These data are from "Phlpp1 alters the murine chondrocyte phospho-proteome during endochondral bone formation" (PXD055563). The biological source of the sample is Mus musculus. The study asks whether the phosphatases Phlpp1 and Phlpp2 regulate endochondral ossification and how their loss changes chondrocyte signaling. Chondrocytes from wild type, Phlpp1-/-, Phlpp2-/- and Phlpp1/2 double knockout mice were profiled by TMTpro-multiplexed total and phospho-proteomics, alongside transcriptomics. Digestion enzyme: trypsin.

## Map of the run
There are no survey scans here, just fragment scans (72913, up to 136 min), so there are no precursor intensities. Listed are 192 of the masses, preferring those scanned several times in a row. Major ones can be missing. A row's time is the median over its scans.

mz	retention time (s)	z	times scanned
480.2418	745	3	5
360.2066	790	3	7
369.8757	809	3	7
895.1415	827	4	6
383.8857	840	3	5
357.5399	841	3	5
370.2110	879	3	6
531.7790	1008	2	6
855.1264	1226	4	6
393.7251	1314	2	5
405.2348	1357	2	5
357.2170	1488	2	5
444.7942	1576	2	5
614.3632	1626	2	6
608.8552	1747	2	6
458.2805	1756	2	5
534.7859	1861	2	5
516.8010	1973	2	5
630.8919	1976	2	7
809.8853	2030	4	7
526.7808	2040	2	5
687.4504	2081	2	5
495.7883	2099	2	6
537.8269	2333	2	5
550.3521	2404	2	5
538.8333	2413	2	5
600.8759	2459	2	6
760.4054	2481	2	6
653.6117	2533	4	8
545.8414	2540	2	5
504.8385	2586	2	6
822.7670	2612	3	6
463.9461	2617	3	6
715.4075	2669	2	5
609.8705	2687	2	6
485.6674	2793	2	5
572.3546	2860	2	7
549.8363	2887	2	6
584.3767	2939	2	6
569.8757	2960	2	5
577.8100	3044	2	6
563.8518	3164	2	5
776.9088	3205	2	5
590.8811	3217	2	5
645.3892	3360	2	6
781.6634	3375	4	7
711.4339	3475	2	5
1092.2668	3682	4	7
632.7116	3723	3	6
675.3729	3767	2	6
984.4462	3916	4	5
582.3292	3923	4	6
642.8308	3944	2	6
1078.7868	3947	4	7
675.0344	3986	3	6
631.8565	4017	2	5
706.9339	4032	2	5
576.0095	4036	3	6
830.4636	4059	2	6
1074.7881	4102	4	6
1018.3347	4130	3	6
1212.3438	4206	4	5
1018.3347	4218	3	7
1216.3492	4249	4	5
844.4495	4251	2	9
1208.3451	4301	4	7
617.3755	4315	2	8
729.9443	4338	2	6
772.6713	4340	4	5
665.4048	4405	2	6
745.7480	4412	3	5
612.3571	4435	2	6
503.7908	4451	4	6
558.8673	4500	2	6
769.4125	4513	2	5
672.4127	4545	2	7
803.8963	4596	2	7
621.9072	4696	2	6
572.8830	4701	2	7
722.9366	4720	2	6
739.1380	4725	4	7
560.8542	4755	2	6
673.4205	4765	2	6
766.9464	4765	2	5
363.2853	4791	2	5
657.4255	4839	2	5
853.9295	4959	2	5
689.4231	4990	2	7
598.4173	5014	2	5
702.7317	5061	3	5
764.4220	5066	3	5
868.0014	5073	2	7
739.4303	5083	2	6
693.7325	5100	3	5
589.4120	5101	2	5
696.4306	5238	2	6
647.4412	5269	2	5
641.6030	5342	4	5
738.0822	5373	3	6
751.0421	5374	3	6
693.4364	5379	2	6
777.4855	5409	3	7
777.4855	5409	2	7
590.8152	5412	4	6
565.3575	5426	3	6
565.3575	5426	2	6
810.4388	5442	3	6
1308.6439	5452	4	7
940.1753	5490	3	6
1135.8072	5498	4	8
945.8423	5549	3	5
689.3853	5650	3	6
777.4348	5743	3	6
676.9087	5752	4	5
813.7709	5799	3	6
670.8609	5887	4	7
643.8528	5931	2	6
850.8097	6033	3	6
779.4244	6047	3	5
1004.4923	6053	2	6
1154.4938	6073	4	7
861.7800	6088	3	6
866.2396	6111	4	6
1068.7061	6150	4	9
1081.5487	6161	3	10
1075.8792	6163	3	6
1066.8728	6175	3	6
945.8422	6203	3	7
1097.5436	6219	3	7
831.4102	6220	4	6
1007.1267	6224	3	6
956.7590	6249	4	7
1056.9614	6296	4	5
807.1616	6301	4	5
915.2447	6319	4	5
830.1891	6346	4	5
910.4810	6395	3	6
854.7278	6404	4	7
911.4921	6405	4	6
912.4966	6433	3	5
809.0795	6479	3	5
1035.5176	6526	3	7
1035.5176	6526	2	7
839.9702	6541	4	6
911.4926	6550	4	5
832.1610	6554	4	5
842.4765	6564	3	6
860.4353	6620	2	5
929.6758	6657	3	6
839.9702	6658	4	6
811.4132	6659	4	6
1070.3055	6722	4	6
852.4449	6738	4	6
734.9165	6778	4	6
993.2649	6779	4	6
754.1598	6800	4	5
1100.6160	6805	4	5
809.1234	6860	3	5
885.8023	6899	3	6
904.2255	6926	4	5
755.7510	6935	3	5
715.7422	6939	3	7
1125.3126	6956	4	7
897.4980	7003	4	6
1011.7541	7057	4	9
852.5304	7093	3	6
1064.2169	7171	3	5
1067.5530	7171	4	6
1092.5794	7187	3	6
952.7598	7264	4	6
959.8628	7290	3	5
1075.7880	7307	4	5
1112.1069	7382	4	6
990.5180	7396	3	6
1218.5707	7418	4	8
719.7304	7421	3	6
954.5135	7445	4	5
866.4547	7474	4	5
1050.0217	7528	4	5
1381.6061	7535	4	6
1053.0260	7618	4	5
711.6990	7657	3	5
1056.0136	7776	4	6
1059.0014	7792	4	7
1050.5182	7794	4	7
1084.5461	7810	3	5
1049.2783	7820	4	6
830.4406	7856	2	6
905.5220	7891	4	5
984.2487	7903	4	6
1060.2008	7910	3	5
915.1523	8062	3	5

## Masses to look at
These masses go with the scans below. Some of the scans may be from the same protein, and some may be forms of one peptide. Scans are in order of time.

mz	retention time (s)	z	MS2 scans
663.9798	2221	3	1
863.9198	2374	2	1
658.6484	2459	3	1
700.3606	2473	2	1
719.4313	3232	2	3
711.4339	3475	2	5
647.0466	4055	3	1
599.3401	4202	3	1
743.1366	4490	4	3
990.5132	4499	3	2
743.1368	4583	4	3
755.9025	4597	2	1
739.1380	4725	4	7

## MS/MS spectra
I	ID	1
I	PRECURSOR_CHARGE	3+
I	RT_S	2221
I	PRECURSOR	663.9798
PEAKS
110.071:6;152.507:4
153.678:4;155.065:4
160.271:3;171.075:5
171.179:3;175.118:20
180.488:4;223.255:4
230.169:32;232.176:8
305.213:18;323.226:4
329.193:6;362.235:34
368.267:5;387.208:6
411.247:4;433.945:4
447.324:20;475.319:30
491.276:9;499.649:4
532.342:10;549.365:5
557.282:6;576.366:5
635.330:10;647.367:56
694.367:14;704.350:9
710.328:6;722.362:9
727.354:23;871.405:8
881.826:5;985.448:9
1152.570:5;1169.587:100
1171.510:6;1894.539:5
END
Best hit: [TMTpro]-GESGSPGENGSPGPM[Oxidation]GPR
Assignment confidence: 0.95
Protein: Collagen alpha-1(II) chain (Col2a1, P28481)
Annotated peaks:
mz,ion
175.118,y1
305.213,tag ion
329.193,y3
362.235,b1
491.276,b2
635.330,b4
694.367,a5
704.350,b5-H2O
710.328,y7-NH3
722.362,b5
727.354,y7
871.405,y9
985.448,y10
1171.510,y12

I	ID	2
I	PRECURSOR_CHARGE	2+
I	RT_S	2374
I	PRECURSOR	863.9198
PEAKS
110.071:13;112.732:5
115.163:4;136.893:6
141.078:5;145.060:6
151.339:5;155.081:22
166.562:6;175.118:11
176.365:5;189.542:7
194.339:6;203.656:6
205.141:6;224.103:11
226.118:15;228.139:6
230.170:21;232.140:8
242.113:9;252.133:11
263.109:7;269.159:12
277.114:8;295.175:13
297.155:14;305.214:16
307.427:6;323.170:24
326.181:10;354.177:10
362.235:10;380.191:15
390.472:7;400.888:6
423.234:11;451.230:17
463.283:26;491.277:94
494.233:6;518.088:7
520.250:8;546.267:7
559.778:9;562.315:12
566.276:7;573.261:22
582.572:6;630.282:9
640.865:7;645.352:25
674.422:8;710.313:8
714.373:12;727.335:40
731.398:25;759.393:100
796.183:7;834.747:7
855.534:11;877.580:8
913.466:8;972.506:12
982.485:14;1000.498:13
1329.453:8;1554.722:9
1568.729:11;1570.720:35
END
Best hit: [TMTpro]-GEPGNPGSPGPAGASGN
Assignment confidence: 0.99
Protein: Collagen alpha-1(II) chain (Col2a1, P28481)
Annotated peaks:
mz,ion
224.103,internal PGS-H2O
226.118,internal GPA
242.113,internal PGS
252.133,internal PGP
277.114,y3
297.155,internal PAGA
305.214,tag ion
323.170,internal PGPA
362.235,b1
380.191,internal PGPAG
451.230,internal PGPAGA
463.283,a2
491.277,b2
573.261,y7
630.282,y8
645.352,b4
710.313,y9-NH3
727.335,y9
731.398,a5
759.393,b5
913.466,b7
972.506,a8
982.485,b8-H2O
1000.498,b8

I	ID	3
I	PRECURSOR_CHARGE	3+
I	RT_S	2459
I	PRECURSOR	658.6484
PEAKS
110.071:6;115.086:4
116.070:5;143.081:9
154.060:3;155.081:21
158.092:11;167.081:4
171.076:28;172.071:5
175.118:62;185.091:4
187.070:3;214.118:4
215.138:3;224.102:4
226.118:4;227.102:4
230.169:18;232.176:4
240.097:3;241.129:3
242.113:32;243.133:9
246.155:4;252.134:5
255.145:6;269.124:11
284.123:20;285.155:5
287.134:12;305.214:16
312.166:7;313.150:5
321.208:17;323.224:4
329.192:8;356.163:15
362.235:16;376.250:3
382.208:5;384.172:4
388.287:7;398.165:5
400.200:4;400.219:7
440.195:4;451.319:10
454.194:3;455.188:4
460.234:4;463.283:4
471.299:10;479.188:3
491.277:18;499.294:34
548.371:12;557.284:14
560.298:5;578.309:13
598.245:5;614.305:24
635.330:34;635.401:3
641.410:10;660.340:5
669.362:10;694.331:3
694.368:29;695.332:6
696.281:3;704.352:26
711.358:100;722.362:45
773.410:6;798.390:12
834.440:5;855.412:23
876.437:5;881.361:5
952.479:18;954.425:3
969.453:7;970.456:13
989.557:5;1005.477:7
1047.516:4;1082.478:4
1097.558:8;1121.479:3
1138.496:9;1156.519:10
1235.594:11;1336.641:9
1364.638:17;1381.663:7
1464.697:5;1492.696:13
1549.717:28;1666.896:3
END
Against scan 1, the neutral mass is about 15.99 Da lighter. Shared peaks include scan 1's b1, b2, b4, b5, y1 and y3. Shifted by that mass: scan 1's y7 to 711.358, y9 to 855.412, y10 to 969.453.
Best hit: [TMTpro]-GESGSPGENGSPGPMGPR
Assignment confidence: 0.99
Protein: Collagen alpha-1(II) chain (Col2a1, P28481)
Annotated peaks:
mz,ion
155.081,internal PG
158.092,y1-NH3
167.081,internal SP-H2O
172.071,internal NG
175.118,y1
185.091,internal SP
187.070,internal GE
224.102,internal GSP-H2O
242.113,internal GSP
252.134,internal PGP
255.145,y2-NH3
284.123,internal PGE
305.214,tag ion
312.166,y3-NH3
329.192,y3
362.235,b1
398.165,internal PGEN
440.195,internal PGPMG
455.188,internal PGENG
460.234,y4
463.283,a2
491.277,b2
557.284,y5
560.298,b3-H2O
578.309,b3
614.305,y6
635.330,b4
694.331,y7-NH3
694.368,a5
704.352,b5-H2O
711.358,y7
722.362,b5
798.390,y8
855.412,y9
876.437,b7
969.453,y10
1005.477,b8
1138.496,y12-NH3

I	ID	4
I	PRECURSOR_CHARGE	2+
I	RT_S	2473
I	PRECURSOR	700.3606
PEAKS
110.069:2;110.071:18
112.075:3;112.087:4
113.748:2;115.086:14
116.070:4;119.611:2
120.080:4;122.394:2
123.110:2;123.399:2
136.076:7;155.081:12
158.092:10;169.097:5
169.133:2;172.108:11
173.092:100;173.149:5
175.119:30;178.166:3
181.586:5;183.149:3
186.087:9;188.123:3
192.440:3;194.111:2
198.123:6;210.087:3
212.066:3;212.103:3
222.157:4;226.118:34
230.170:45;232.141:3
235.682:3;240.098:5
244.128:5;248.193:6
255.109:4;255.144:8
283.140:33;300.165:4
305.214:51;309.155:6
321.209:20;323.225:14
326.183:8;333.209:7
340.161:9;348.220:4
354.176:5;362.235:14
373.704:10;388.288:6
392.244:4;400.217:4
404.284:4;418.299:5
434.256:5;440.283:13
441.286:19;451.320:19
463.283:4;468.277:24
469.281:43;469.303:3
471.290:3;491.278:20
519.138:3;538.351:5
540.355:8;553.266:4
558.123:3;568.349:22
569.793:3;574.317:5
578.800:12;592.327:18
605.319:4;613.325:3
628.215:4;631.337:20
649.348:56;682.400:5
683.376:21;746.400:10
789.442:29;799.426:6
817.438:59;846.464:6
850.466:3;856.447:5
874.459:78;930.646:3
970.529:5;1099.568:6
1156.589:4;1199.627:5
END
Best hit: [TMTpro]-GETGPAGPQGAPG
Assignment confidence: 0.99
Protein: Collagen alpha-1(II) chain (Col2a1, P28481)
Annotated peaks:
mz,ion
155.081,y2-H2O
173.092,y2
226.118,y3-H2O
244.128,y3
283.140,y4-H2O
305.214,tag ion
340.161,internal GPQG
354.176,internal AGPQ
362.235,b1
463.283,a2
491.278,b2
574.317,b3-H2O
592.327,b3
631.337,b4-H2O
649.348,b4
746.400,b5
789.442,a6
799.426,b6-H2O
817.438,b6
846.464,a7
856.447,b7-H2O
874.459,b7
1099.568,b9
1156.589,b10

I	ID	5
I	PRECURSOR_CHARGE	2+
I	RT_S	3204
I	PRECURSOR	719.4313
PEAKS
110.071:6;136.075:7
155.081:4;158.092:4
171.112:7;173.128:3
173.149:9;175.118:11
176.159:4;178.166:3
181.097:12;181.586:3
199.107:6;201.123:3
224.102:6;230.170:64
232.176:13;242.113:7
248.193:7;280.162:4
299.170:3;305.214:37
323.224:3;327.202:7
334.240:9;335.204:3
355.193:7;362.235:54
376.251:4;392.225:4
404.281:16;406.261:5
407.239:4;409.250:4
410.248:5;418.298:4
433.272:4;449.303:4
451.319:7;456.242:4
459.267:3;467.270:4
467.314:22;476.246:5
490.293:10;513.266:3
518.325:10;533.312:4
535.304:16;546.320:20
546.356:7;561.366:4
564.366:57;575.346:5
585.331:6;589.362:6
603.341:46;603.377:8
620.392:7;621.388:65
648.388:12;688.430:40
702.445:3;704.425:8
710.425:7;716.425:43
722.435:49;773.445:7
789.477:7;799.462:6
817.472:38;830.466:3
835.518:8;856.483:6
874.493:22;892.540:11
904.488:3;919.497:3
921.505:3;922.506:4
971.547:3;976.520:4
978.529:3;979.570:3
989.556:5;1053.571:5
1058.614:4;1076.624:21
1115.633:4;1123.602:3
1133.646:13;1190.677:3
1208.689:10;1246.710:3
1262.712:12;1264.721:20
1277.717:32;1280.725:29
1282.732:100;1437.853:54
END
Best hit: [TMTpro]-GPSGLTGP[Oxidation]K[TMTpro]
Assignment confidence: 0.90
Protein: Collagen alpha-1(II) chain (Col2a1, P28481)
Annotated peaks:
mz,ion
224.102,internal PSG-H2O
242.113,internal PSG
305.214,tag ion
334.240,a1
362.235,b1
451.319,y1
456.242,internal PSGLT
490.293,y7++
513.266,internal PSGLTG
518.325,a3
546.320,b3
546.356,y2-H2O
564.366,y2
575.346,a4
585.331,b4-H2O
603.341,b4
603.377,y3-H2O
621.388,y3
688.430,a5
704.425,y4-H2O
710.425,p-H2O++
716.425,b5
722.435,y4
789.477,a6
799.462,b6-H2O
817.472,b6
835.518,y5
856.483,b7-H2O
874.493,b7
892.540,y6
979.570,y7
1058.614,y8-H2O
1076.624,y8
1437.853,p

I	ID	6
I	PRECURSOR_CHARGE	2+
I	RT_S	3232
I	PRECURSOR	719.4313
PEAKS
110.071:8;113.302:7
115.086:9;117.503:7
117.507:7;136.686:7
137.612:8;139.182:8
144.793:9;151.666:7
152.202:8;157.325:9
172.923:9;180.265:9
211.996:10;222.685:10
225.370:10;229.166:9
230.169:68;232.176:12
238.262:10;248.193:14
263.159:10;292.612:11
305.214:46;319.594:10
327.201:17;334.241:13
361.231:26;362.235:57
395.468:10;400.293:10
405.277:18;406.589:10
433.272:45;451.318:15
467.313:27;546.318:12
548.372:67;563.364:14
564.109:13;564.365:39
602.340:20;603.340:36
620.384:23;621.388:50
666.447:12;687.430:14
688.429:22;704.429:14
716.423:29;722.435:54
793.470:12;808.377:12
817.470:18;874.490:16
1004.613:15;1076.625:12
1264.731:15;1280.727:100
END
The same precursor as scan 5 and at about the same time. Recurring here: scan 5's b5, b6, b7, y1, y2, y3, y4 and y8.
Best hit: [TMTpro]-GPSGLTGP[Oxidation]K[TMTpro]
Assignment confidence: 0.90
Protein: Collagen alpha-1(II) chain (Col2a1, P28481)
Annotated peaks:
mz,ion
305.214,tag ion
334.241,a1
362.235,b1
451.318,y1
546.318,b3
564.365,y2
603.340,b4
621.388,y3
688.429,a5
704.429,y4-H2O
716.423,b5
722.435,y4
817.470,b6
874.490,b7
1076.625,y8

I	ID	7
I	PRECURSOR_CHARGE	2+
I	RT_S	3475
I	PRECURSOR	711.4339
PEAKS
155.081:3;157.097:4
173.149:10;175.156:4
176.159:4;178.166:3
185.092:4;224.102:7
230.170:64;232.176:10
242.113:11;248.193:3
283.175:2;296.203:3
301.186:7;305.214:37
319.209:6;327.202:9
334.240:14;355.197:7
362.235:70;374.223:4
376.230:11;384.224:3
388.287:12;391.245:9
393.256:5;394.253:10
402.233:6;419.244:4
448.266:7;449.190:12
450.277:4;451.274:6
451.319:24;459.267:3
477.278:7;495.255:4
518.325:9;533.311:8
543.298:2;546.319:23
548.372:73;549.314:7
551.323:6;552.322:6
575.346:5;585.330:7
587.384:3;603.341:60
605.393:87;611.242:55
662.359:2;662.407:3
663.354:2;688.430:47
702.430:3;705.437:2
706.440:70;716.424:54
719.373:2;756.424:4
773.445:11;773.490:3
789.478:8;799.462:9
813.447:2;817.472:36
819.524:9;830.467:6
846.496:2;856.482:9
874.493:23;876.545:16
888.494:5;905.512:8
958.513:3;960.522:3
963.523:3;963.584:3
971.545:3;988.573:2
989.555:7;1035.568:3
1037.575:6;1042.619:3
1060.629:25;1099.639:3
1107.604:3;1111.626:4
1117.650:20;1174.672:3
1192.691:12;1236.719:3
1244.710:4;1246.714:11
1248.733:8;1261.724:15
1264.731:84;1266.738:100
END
Against scan 5, this peptide measures about 15.99 Da lighter. Recurring here: scan 5's b1, b3, b4, b5, b6, b7 and y1. Shifted by that mass: that scan's y2 to 548.372, y3 to 605.393, y4 to 706.440, y5 to 819.524, y6 to 876.545.
Best hit: [TMTpro]-GPSGLTGPK[TMTpro]
Assignment confidence: 0.99
Protein: Collagen alpha-1(II) chain (Col2a1, P28481)
Annotated peaks:
mz,ion
155.081,internal GP
157.097,internal PS-CO
185.092,internal PS
224.102,internal PSG-H2O
242.113,internal PSG
305.214,tag ion
334.240,a1
355.197,internal PSGL
362.235,b1
451.319,y1
518.325,a3
546.319,b3
548.372,y2
575.346,a4
585.330,b4-H2O
587.384,y3-H2O
603.341,b4
605.393,y3
688.430,y4-H2O
702.430,p-H2O++
706.440,y4
716.424,b5
789.478,a6
799.462,b6-H2O
817.472,b6
819.524,y5
846.496,a7
856.482,b7-H2O
874.493,b7
876.545,y6
963.584,y7
971.545,b8
1042.619,y8-H2O
1060.629,y8

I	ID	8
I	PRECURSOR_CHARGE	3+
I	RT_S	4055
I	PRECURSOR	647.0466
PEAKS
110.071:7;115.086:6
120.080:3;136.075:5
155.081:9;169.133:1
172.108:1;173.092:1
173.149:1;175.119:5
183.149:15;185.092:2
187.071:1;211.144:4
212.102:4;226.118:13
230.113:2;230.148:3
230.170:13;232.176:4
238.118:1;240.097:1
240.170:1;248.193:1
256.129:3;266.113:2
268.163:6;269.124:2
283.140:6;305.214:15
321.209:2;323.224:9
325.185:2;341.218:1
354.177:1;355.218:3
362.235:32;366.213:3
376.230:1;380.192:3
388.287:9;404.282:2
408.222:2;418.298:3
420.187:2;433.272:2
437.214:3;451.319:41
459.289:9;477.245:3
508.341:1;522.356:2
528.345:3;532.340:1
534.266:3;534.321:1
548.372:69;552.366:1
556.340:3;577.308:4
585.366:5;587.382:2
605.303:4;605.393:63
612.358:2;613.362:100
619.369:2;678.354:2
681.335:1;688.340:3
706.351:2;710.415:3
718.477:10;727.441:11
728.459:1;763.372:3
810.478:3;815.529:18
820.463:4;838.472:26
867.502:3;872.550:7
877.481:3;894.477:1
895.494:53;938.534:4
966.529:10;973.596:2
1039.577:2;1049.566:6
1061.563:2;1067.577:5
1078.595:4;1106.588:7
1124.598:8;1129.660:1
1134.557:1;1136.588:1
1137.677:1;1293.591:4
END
Best hit: [TMTpro]-GPPGPQGATGPLGPK[TMTpro]
Assignment confidence: 0.99
Protein: Collagen alpha-1(II) chain (Col2a1, P28481)
Annotated peaks:
mz,ion
155.081,internal PG
173.092,internal AT
183.149,internal PL-CO
211.144,internal PL
212.102,internal GAT-H2O
226.118,internal PQ
230.113,internal GAT
238.118,internal TGP-H2O
256.129,internal TGP
268.163,internal GPL
283.140,internal GPQ
305.214,tag ion
325.185,internal GPLG
354.177,internal PQGA
362.235,b1
380.192,internal PGPQ
437.214,internal PGPQG
451.319,y1
459.289,b2
477.245,internal PPGPQ
528.345,a3
534.266,internal PPGPQG
548.372,y2
556.340,b3
585.366,a4
587.382,y3-H2O
605.393,y3
613.362,b4
710.415,b5
718.477,y4
810.478,a6
815.529,y5
820.463,b6-H2O
838.472,b6
867.502,a7
872.550,y6
877.481,b7-H2O
895.494,b7
938.534,a8
966.529,b8
973.596,y7
1039.577,a9
1049.566,b9-H2O
1067.577,b9
1106.588,b10-H2O
1124.598,b10

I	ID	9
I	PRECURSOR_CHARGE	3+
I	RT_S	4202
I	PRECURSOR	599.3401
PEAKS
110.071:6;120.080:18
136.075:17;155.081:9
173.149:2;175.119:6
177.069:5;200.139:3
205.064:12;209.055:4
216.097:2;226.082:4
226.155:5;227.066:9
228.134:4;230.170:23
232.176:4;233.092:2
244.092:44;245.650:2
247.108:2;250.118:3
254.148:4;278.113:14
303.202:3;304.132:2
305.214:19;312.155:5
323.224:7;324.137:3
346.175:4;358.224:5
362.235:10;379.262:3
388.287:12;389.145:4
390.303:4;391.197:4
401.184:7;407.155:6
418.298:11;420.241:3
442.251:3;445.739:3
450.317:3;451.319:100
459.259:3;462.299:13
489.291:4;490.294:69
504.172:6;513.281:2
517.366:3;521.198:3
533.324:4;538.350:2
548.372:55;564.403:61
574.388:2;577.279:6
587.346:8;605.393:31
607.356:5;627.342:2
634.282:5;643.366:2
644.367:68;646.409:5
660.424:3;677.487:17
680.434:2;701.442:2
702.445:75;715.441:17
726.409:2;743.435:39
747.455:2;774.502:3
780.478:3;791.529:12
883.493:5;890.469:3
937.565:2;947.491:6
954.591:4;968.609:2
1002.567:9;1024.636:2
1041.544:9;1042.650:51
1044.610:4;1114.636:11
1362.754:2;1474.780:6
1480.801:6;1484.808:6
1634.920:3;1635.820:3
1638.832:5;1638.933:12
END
Best hit: [TMTpro]-GQPGVM[Oxidation]GFPGPK[TMTpro]
Assignment confidence: 0.99
Protein: Collagen alpha-1(II) chain (Col2a1, P28481) (or a close relative)
Annotated peaks:
mz,ion
120.080,imm F
155.081,internal PG
177.069,internal M[Oxidation]G-CO
205.064,internal M[Oxidation]G
247.108,internal VM[Oxidation]
254.148,internal PGV
303.202,y3++
304.132,internal GVM[Oxidation]
305.214,tag ion
362.235,b1
401.184,internal PGVM[Oxidation]
451.319,y1
462.299,a2
490.294,b2
548.372,y2
587.346,b3
605.393,y3
627.342,b4-NH3
644.367,b4
702.445,y4
715.441,a5
726.409,b5-NH3
743.435,b5
883.493,b7-CH4SO
890.469,b6
947.491,b7

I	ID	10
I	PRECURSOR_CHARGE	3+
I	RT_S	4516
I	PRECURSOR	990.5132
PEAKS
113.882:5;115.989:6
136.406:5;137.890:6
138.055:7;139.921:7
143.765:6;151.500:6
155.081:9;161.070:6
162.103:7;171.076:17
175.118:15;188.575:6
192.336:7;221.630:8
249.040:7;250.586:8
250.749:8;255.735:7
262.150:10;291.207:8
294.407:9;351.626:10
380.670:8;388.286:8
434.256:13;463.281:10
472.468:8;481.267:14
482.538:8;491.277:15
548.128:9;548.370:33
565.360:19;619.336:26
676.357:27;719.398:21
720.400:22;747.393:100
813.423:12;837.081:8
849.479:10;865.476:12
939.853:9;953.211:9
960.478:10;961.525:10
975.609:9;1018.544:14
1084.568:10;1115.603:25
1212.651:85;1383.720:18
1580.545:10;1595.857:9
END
Best hit: [TMTpro]-GEQGAPGPSGFQGLP[Oxidation]GPPGPP[Oxidation]GEGGK[TMTpro]
Assignment confidence: 0.20
Other contenders: [TMTpro]-GEQGAP[Oxidation]GPSGFQGLPGPPGPP[Oxidation]GEGGK[TMTpro] [0.15]
These differ only in where the modification sits.
Protein: Collagen alpha-1(II) chain (Col2a1, P28481), if the peptide is right
Annotated peaks (first sequence):
mz,ion
155.081,internal PG
171.076,internal P[Oxidation]G
463.281,a2
481.267,y7++
491.277,b2
565.360,y3
619.336,b3
676.357,b4
719.398,a5
747.393,b5
961.525,y7
1018.544,y8
1115.603,y9
1212.651,y10

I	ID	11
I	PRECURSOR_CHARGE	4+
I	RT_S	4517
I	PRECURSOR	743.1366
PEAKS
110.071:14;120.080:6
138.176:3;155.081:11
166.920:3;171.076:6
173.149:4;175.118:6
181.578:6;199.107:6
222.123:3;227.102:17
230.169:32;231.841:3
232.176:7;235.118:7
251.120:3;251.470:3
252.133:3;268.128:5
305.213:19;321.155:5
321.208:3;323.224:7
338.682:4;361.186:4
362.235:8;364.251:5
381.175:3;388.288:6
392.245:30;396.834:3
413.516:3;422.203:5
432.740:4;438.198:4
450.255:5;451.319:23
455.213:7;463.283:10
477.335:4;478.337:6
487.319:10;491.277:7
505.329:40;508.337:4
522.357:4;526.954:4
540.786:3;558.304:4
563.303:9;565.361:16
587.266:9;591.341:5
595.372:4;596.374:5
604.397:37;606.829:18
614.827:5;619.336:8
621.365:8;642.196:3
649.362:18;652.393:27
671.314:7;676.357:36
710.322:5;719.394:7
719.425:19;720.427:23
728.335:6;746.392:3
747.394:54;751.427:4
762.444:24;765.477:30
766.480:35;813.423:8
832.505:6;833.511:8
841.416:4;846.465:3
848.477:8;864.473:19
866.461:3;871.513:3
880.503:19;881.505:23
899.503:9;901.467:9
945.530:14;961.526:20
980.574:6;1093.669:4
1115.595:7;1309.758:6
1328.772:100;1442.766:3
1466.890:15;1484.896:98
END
Best hit: [TMTpro]-GEQGAPGPSGFQGLP[Oxidation]GPPGPP[Oxidation]GEGGK[TMTpro]
Assignment confidence: 0.65
Protein: Collagen alpha-1(II) chain (Col2a1, P28481), if the peptide is right
Annotated peaks:
mz,ion
120.080,imm F
252.133,internal PGP
268.128,internal P[Oxidation]GP
305.213,tag ion
362.235,b1
422.203,internal P[Oxidation]GPPG
432.740,y6++
451.319,y1
463.283,a2
491.277,b2
508.337,y2
558.304,y9++
565.361,y3
591.341,a3
606.829,y10++
619.336,b3
676.357,b4
719.394,a5
747.394,b5
751.427,y5
846.465,y6-H2O
864.473,y6
901.467,b7
961.526,y7
1115.595,y9

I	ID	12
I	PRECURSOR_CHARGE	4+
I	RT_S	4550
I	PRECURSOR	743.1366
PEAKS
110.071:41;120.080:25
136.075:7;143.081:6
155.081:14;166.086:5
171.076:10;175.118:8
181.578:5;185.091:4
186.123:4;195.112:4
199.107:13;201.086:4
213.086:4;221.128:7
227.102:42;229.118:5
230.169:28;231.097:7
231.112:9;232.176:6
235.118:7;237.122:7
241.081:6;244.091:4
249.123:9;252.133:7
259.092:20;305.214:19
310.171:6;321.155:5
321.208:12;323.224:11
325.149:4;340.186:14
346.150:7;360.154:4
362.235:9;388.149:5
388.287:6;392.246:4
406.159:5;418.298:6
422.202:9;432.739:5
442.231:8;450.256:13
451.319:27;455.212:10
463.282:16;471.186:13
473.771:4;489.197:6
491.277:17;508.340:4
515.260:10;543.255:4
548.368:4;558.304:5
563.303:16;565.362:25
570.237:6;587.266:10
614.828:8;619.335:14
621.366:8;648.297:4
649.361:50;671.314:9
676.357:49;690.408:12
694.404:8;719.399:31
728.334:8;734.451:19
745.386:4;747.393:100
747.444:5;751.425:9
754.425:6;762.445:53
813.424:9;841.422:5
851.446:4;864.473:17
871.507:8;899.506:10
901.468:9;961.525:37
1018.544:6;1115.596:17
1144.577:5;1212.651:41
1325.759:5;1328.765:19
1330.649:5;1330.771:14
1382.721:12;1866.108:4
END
Best hit: [TMTpro]-GEQGAPGPSGFQGLP[Oxidation]GPPGPP[Oxidation]GEGGK[TMTpro]
Assignment confidence: 0.60
Other contenders: [TMTpro]-GEQGAPGPSGFQGLPGP[Oxidation]PGPP[Oxidation]GEGGK[TMTpro] [0.10]
These differ only in where the modification sits.
Protein: Collagen alpha-1(II) chain (Col2a1, P28481), if the peptide is right
Annotated peaks (first sequence):
mz,ion
120.080,imm F
244.091,internal GEG
252.133,internal PGP
305.214,tag ion
325.149,internal GPP[Oxidation]G
362.235,b1
422.202,internal P[Oxidation]GPPG
432.739,y6++
451.319,y1
463.282,a2
491.277,b2
508.340,y2
543.255,internal PGPSGF
558.304,y9++
565.362,y3
619.335,b3
676.357,b4
694.404,y4
719.399,a5
747.393,b5
751.425,y5
864.473,y6
901.468,b7
961.525,y7
1018.544,y8
1115.596,y9
1212.651,y10
1382.721,y12

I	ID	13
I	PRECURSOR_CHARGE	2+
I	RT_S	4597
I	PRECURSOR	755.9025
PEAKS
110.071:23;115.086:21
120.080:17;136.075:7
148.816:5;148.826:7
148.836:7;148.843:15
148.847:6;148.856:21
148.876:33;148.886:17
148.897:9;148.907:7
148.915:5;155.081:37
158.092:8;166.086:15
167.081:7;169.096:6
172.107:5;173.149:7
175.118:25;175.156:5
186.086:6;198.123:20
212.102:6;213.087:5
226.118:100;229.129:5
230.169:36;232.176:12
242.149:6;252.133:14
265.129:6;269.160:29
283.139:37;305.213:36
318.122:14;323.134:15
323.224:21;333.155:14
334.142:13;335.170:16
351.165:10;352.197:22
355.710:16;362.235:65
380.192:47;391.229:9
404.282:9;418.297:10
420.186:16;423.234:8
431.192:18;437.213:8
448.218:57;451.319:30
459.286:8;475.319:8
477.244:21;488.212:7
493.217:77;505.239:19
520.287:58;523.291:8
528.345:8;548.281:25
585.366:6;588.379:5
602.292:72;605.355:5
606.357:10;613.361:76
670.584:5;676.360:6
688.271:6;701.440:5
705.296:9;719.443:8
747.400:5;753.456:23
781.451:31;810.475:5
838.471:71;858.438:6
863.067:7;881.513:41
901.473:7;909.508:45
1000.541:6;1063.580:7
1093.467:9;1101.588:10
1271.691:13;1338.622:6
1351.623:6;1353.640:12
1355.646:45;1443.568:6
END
Best hit: [TMTpro]-GPPGPAGAPGPQGF
Assignment confidence: 0.99
Protein: Collagen alpha-1(II) chain (Col2a1, P28481)
Annotated peaks:
mz,ion
120.080,imm F
166.086,y1
226.118,internal GPA
252.133,internal PPG
283.139,internal GPQ
305.213,tag ion
333.155,y3-H2O
334.142,y3-NH3
351.165,y3
362.235,b1
380.192,internal PGPQ
431.192,y4-NH3
437.213,internal PGPQG
448.218,y4
459.286,b2
477.244,internal PPGPAG
488.212,y5-NH3
505.239,y5
528.345,a3
585.366,a4
602.292,y6
613.361,b4
753.456,a6
781.451,b6
810.475,a7
838.471,b7
881.513,a8
909.508,b8
1063.580,b10

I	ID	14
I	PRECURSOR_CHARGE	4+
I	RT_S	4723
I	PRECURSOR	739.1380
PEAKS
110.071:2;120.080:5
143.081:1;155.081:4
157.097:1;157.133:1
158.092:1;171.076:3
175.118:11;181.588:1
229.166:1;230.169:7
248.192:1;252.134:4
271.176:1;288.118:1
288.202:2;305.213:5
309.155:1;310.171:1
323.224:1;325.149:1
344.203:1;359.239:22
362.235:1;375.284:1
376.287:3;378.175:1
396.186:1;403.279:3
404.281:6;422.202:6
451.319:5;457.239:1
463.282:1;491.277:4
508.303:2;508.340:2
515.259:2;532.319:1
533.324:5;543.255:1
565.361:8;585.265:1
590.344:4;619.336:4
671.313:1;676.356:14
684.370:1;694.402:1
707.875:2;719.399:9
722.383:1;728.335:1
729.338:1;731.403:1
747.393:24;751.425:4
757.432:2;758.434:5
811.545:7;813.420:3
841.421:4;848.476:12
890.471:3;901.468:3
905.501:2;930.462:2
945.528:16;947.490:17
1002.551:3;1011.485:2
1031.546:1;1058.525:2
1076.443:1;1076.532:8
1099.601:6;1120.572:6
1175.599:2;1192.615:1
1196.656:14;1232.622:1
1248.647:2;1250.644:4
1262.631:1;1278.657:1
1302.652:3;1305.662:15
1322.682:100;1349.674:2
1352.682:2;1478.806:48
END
Best hit: [TMTpro]-GEQGAPGPSGFQGLP[Oxidation]GPPGPPGEGGK[TMTpro]
Assignment confidence: 0.65
Protein: Collagen alpha-1(II) chain (Col2a1, P28481), if the peptide is right
Annotated peaks:
mz,ion
120.080,imm F
252.134,internal PGP
305.213,tag ion
309.155,internal GPPG
362.235,b1
396.186,internal PGPSG
422.202,internal P[Oxidation]GPPG
451.319,y1
463.282,a2
491.277,b2
508.340,y2
543.255,internal PGPSGF
565.361,y3
619.336,b3
676.356,b4
694.402,y4
719.399,a5
731.403,y13-H2O++
747.393,b5
751.425,y5
848.476,y6
901.468,b7
945.528,y7
1002.551,y8
1099.601,y9
1196.656,y10

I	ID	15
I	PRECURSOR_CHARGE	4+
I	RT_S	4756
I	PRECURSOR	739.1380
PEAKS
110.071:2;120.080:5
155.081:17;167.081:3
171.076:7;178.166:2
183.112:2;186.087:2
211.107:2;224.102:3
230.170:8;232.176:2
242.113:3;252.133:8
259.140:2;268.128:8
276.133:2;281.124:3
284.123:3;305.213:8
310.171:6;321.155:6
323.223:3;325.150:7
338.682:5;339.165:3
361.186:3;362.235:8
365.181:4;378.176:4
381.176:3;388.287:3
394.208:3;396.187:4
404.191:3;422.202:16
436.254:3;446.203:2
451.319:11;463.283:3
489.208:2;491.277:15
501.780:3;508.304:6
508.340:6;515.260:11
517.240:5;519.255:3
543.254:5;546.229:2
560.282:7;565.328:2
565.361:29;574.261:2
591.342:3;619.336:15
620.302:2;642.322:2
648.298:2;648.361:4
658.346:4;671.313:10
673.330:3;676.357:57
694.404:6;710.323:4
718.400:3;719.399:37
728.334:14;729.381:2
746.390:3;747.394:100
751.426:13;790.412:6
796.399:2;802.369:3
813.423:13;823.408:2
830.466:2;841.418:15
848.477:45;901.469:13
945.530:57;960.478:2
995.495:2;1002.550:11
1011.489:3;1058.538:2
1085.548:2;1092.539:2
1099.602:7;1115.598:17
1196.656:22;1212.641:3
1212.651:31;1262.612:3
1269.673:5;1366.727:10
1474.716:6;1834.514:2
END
Best hit: [TMTpro]-GEQGAPGPSGFQGLPGPP[Oxidation]GPPGEGGK[TMTpro]
Assignment confidence: 0.65
Protein: Collagen alpha-1(II) chain (Col2a1, P28481), if the peptide is right
Annotated peaks:
mz,ion
120.080,imm F
155.081,internal PG
171.076,internal P[Oxidation]G
183.112,internal PP[Oxidation]-CO
186.087,internal QG
211.107,internal PP[Oxidation]
224.102,internal GPS-H2O
242.113,internal GPS
252.133,internal PGP
268.128,internal GPP[Oxidation]
276.133,internal FQ
284.123,internal PGE
305.213,tag ion
325.150,internal GPP[Oxidation]G
339.165,internal PGPS
362.235,b1
365.181,internal PGPP[Oxidation]
381.176,internal PPGE
396.187,internal PGPSG
422.202,internal PGPP[Oxidation]G
451.319,y1
463.283,a2
491.277,b2
501.780,y8++
508.340,y2
517.240,internal PSGFQ
519.255,internal PGPP[Oxidation]GP
543.254,internal PGPSGF
565.361,y3
574.261,internal PSGFQG
591.342,a3
619.336,b3
648.361,a4
658.346,b4-H2O
676.357,b4
694.404,y4
719.399,a5
729.381,b5-H2O
747.394,b5
751.426,y5
830.466,y6-H2O
848.477,y6
901.469,b7
945.530,y7
1002.550,y8
1085.548,b9
1115.598,y9
1212.651,y10
1269.673,y11
1366.727,y12
1474.716,b13

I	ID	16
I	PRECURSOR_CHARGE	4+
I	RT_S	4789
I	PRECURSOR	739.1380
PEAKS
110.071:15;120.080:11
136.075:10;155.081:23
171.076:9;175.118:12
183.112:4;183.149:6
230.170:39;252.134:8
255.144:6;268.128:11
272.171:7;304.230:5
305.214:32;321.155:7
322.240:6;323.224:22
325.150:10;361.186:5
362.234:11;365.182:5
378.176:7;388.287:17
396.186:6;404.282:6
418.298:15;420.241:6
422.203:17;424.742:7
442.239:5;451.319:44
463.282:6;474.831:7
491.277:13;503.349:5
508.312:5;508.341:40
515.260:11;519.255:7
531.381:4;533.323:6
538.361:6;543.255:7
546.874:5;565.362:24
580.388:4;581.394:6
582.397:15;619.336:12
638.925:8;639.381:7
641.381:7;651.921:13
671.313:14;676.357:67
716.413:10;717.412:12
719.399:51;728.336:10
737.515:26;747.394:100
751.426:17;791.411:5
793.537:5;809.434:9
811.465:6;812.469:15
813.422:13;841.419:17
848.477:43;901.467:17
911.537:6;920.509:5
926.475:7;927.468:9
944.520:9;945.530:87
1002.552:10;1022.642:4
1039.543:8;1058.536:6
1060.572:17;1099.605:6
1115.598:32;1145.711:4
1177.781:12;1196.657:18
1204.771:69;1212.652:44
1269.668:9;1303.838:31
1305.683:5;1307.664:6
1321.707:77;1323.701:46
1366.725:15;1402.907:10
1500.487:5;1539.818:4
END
Best hit: [TMTpro]-GEQGAPGPSGFQGLPGPP[Oxidation]GPPGEGGK[TMTpro]
Assignment confidence: 0.50
Other contenders: [TMTpro]-GEQGAPGPSGFQGLP[Oxidation]GPPGPPGEGGK[TMTpro] [0.20]
These differ only in where the modification sits.
Protein: Collagen alpha-1(II) chain (Col2a1, P28481), if the peptide is right
Annotated peaks (first sequence):
mz,ion
120.080,imm F
252.134,internal PGP
268.128,internal GPP[Oxidation]
305.214,tag ion
325.150,internal GPP[Oxidation]G
362.234,b1
365.182,internal PGPP[Oxidation]
396.186,internal PGPSG
422.203,internal PGPP[Oxidation]G
424.742,y6++
451.319,y1
463.282,a2
491.277,b2
508.341,y2
519.255,internal PGPP[Oxidation]GP
543.255,internal PGPSGF
565.362,y3
619.336,b3
676.357,b4
719.399,a5
747.394,b5
751.426,y5
848.477,y6
901.467,b7
926.475,y17-NH3++
945.530,y7
1002.552,y8
1115.598,y9
1212.652,y10
1269.668,y11
1366.725,y12

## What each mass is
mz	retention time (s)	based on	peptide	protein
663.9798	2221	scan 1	[TMTpro]-GESGSPGENGSPGPM[Oxidation]GPR	Col2a1
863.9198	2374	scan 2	[TMTpro]-GEPGNPGSPGPAGASGN	Col2a1
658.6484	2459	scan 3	[TMTpro]-GESGSPGENGSPGPMGPR	Col2a1
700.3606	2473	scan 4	[TMTpro]-GETGPAGPQGAPG	Col2a1
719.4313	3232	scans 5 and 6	[TMTpro]-GPSGLTGP[Oxidation]K[TMTpro]	Col2a1
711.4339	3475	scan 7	[TMTpro]-GPSGLTGPK[TMTpro]	Col2a1
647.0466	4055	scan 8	[TMTpro]-GPPGPQGATGPLGPK[TMTpro]	Col2a1
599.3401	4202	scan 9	[TMTpro]-GQPGVM[Oxidation]GFPGPK[TMTpro]	Col2a1 (or a close relative)
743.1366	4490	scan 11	[TMTpro]-GEQGAPGPSGFQGLP[Oxidation]GPPGPP[Oxidation]GEGGK[TMTpro] (uncertain)	Col2a1, if the peptide is right
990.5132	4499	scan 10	[TMTpro]-GEQGAPGPSGFQGLP[Oxidation]GPPGPP[Oxidation]GEGGK[TMTpro] (only a guess)	Col2a1, if the peptide is right
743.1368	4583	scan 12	[TMTpro]-GEQGAPGPSGFQGLP[Oxidation]GPPGPP[Oxidation]GEGGK[TMTpro] (uncertain)	Col2a1, if the peptide is right
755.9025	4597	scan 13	[TMTpro]-GPPGPAGAPGPQGF	Col2a1
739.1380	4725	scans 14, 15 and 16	[TMTpro]-GEQGAPGPSGFQGLPGPP[Oxidation]GPPGEGGK[TMTpro] (uncertain)	Col2a1, if the peptide is right

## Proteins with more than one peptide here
- Scans 1, 2, 3, 4, 5, 6, 7, 8, 9 and 13: 7 peptides of Collagen alpha-1(II) chain (Col2a1, P28481). These scans cover residues 210-223, 309-326, 393-409, 438-452, 471-483, 534-542 and 597-608 of its 1487 residues. 1 of the peptides could also come from a close relative. Scans 10, 11, 12, 14, 15 and 16 may belong here too.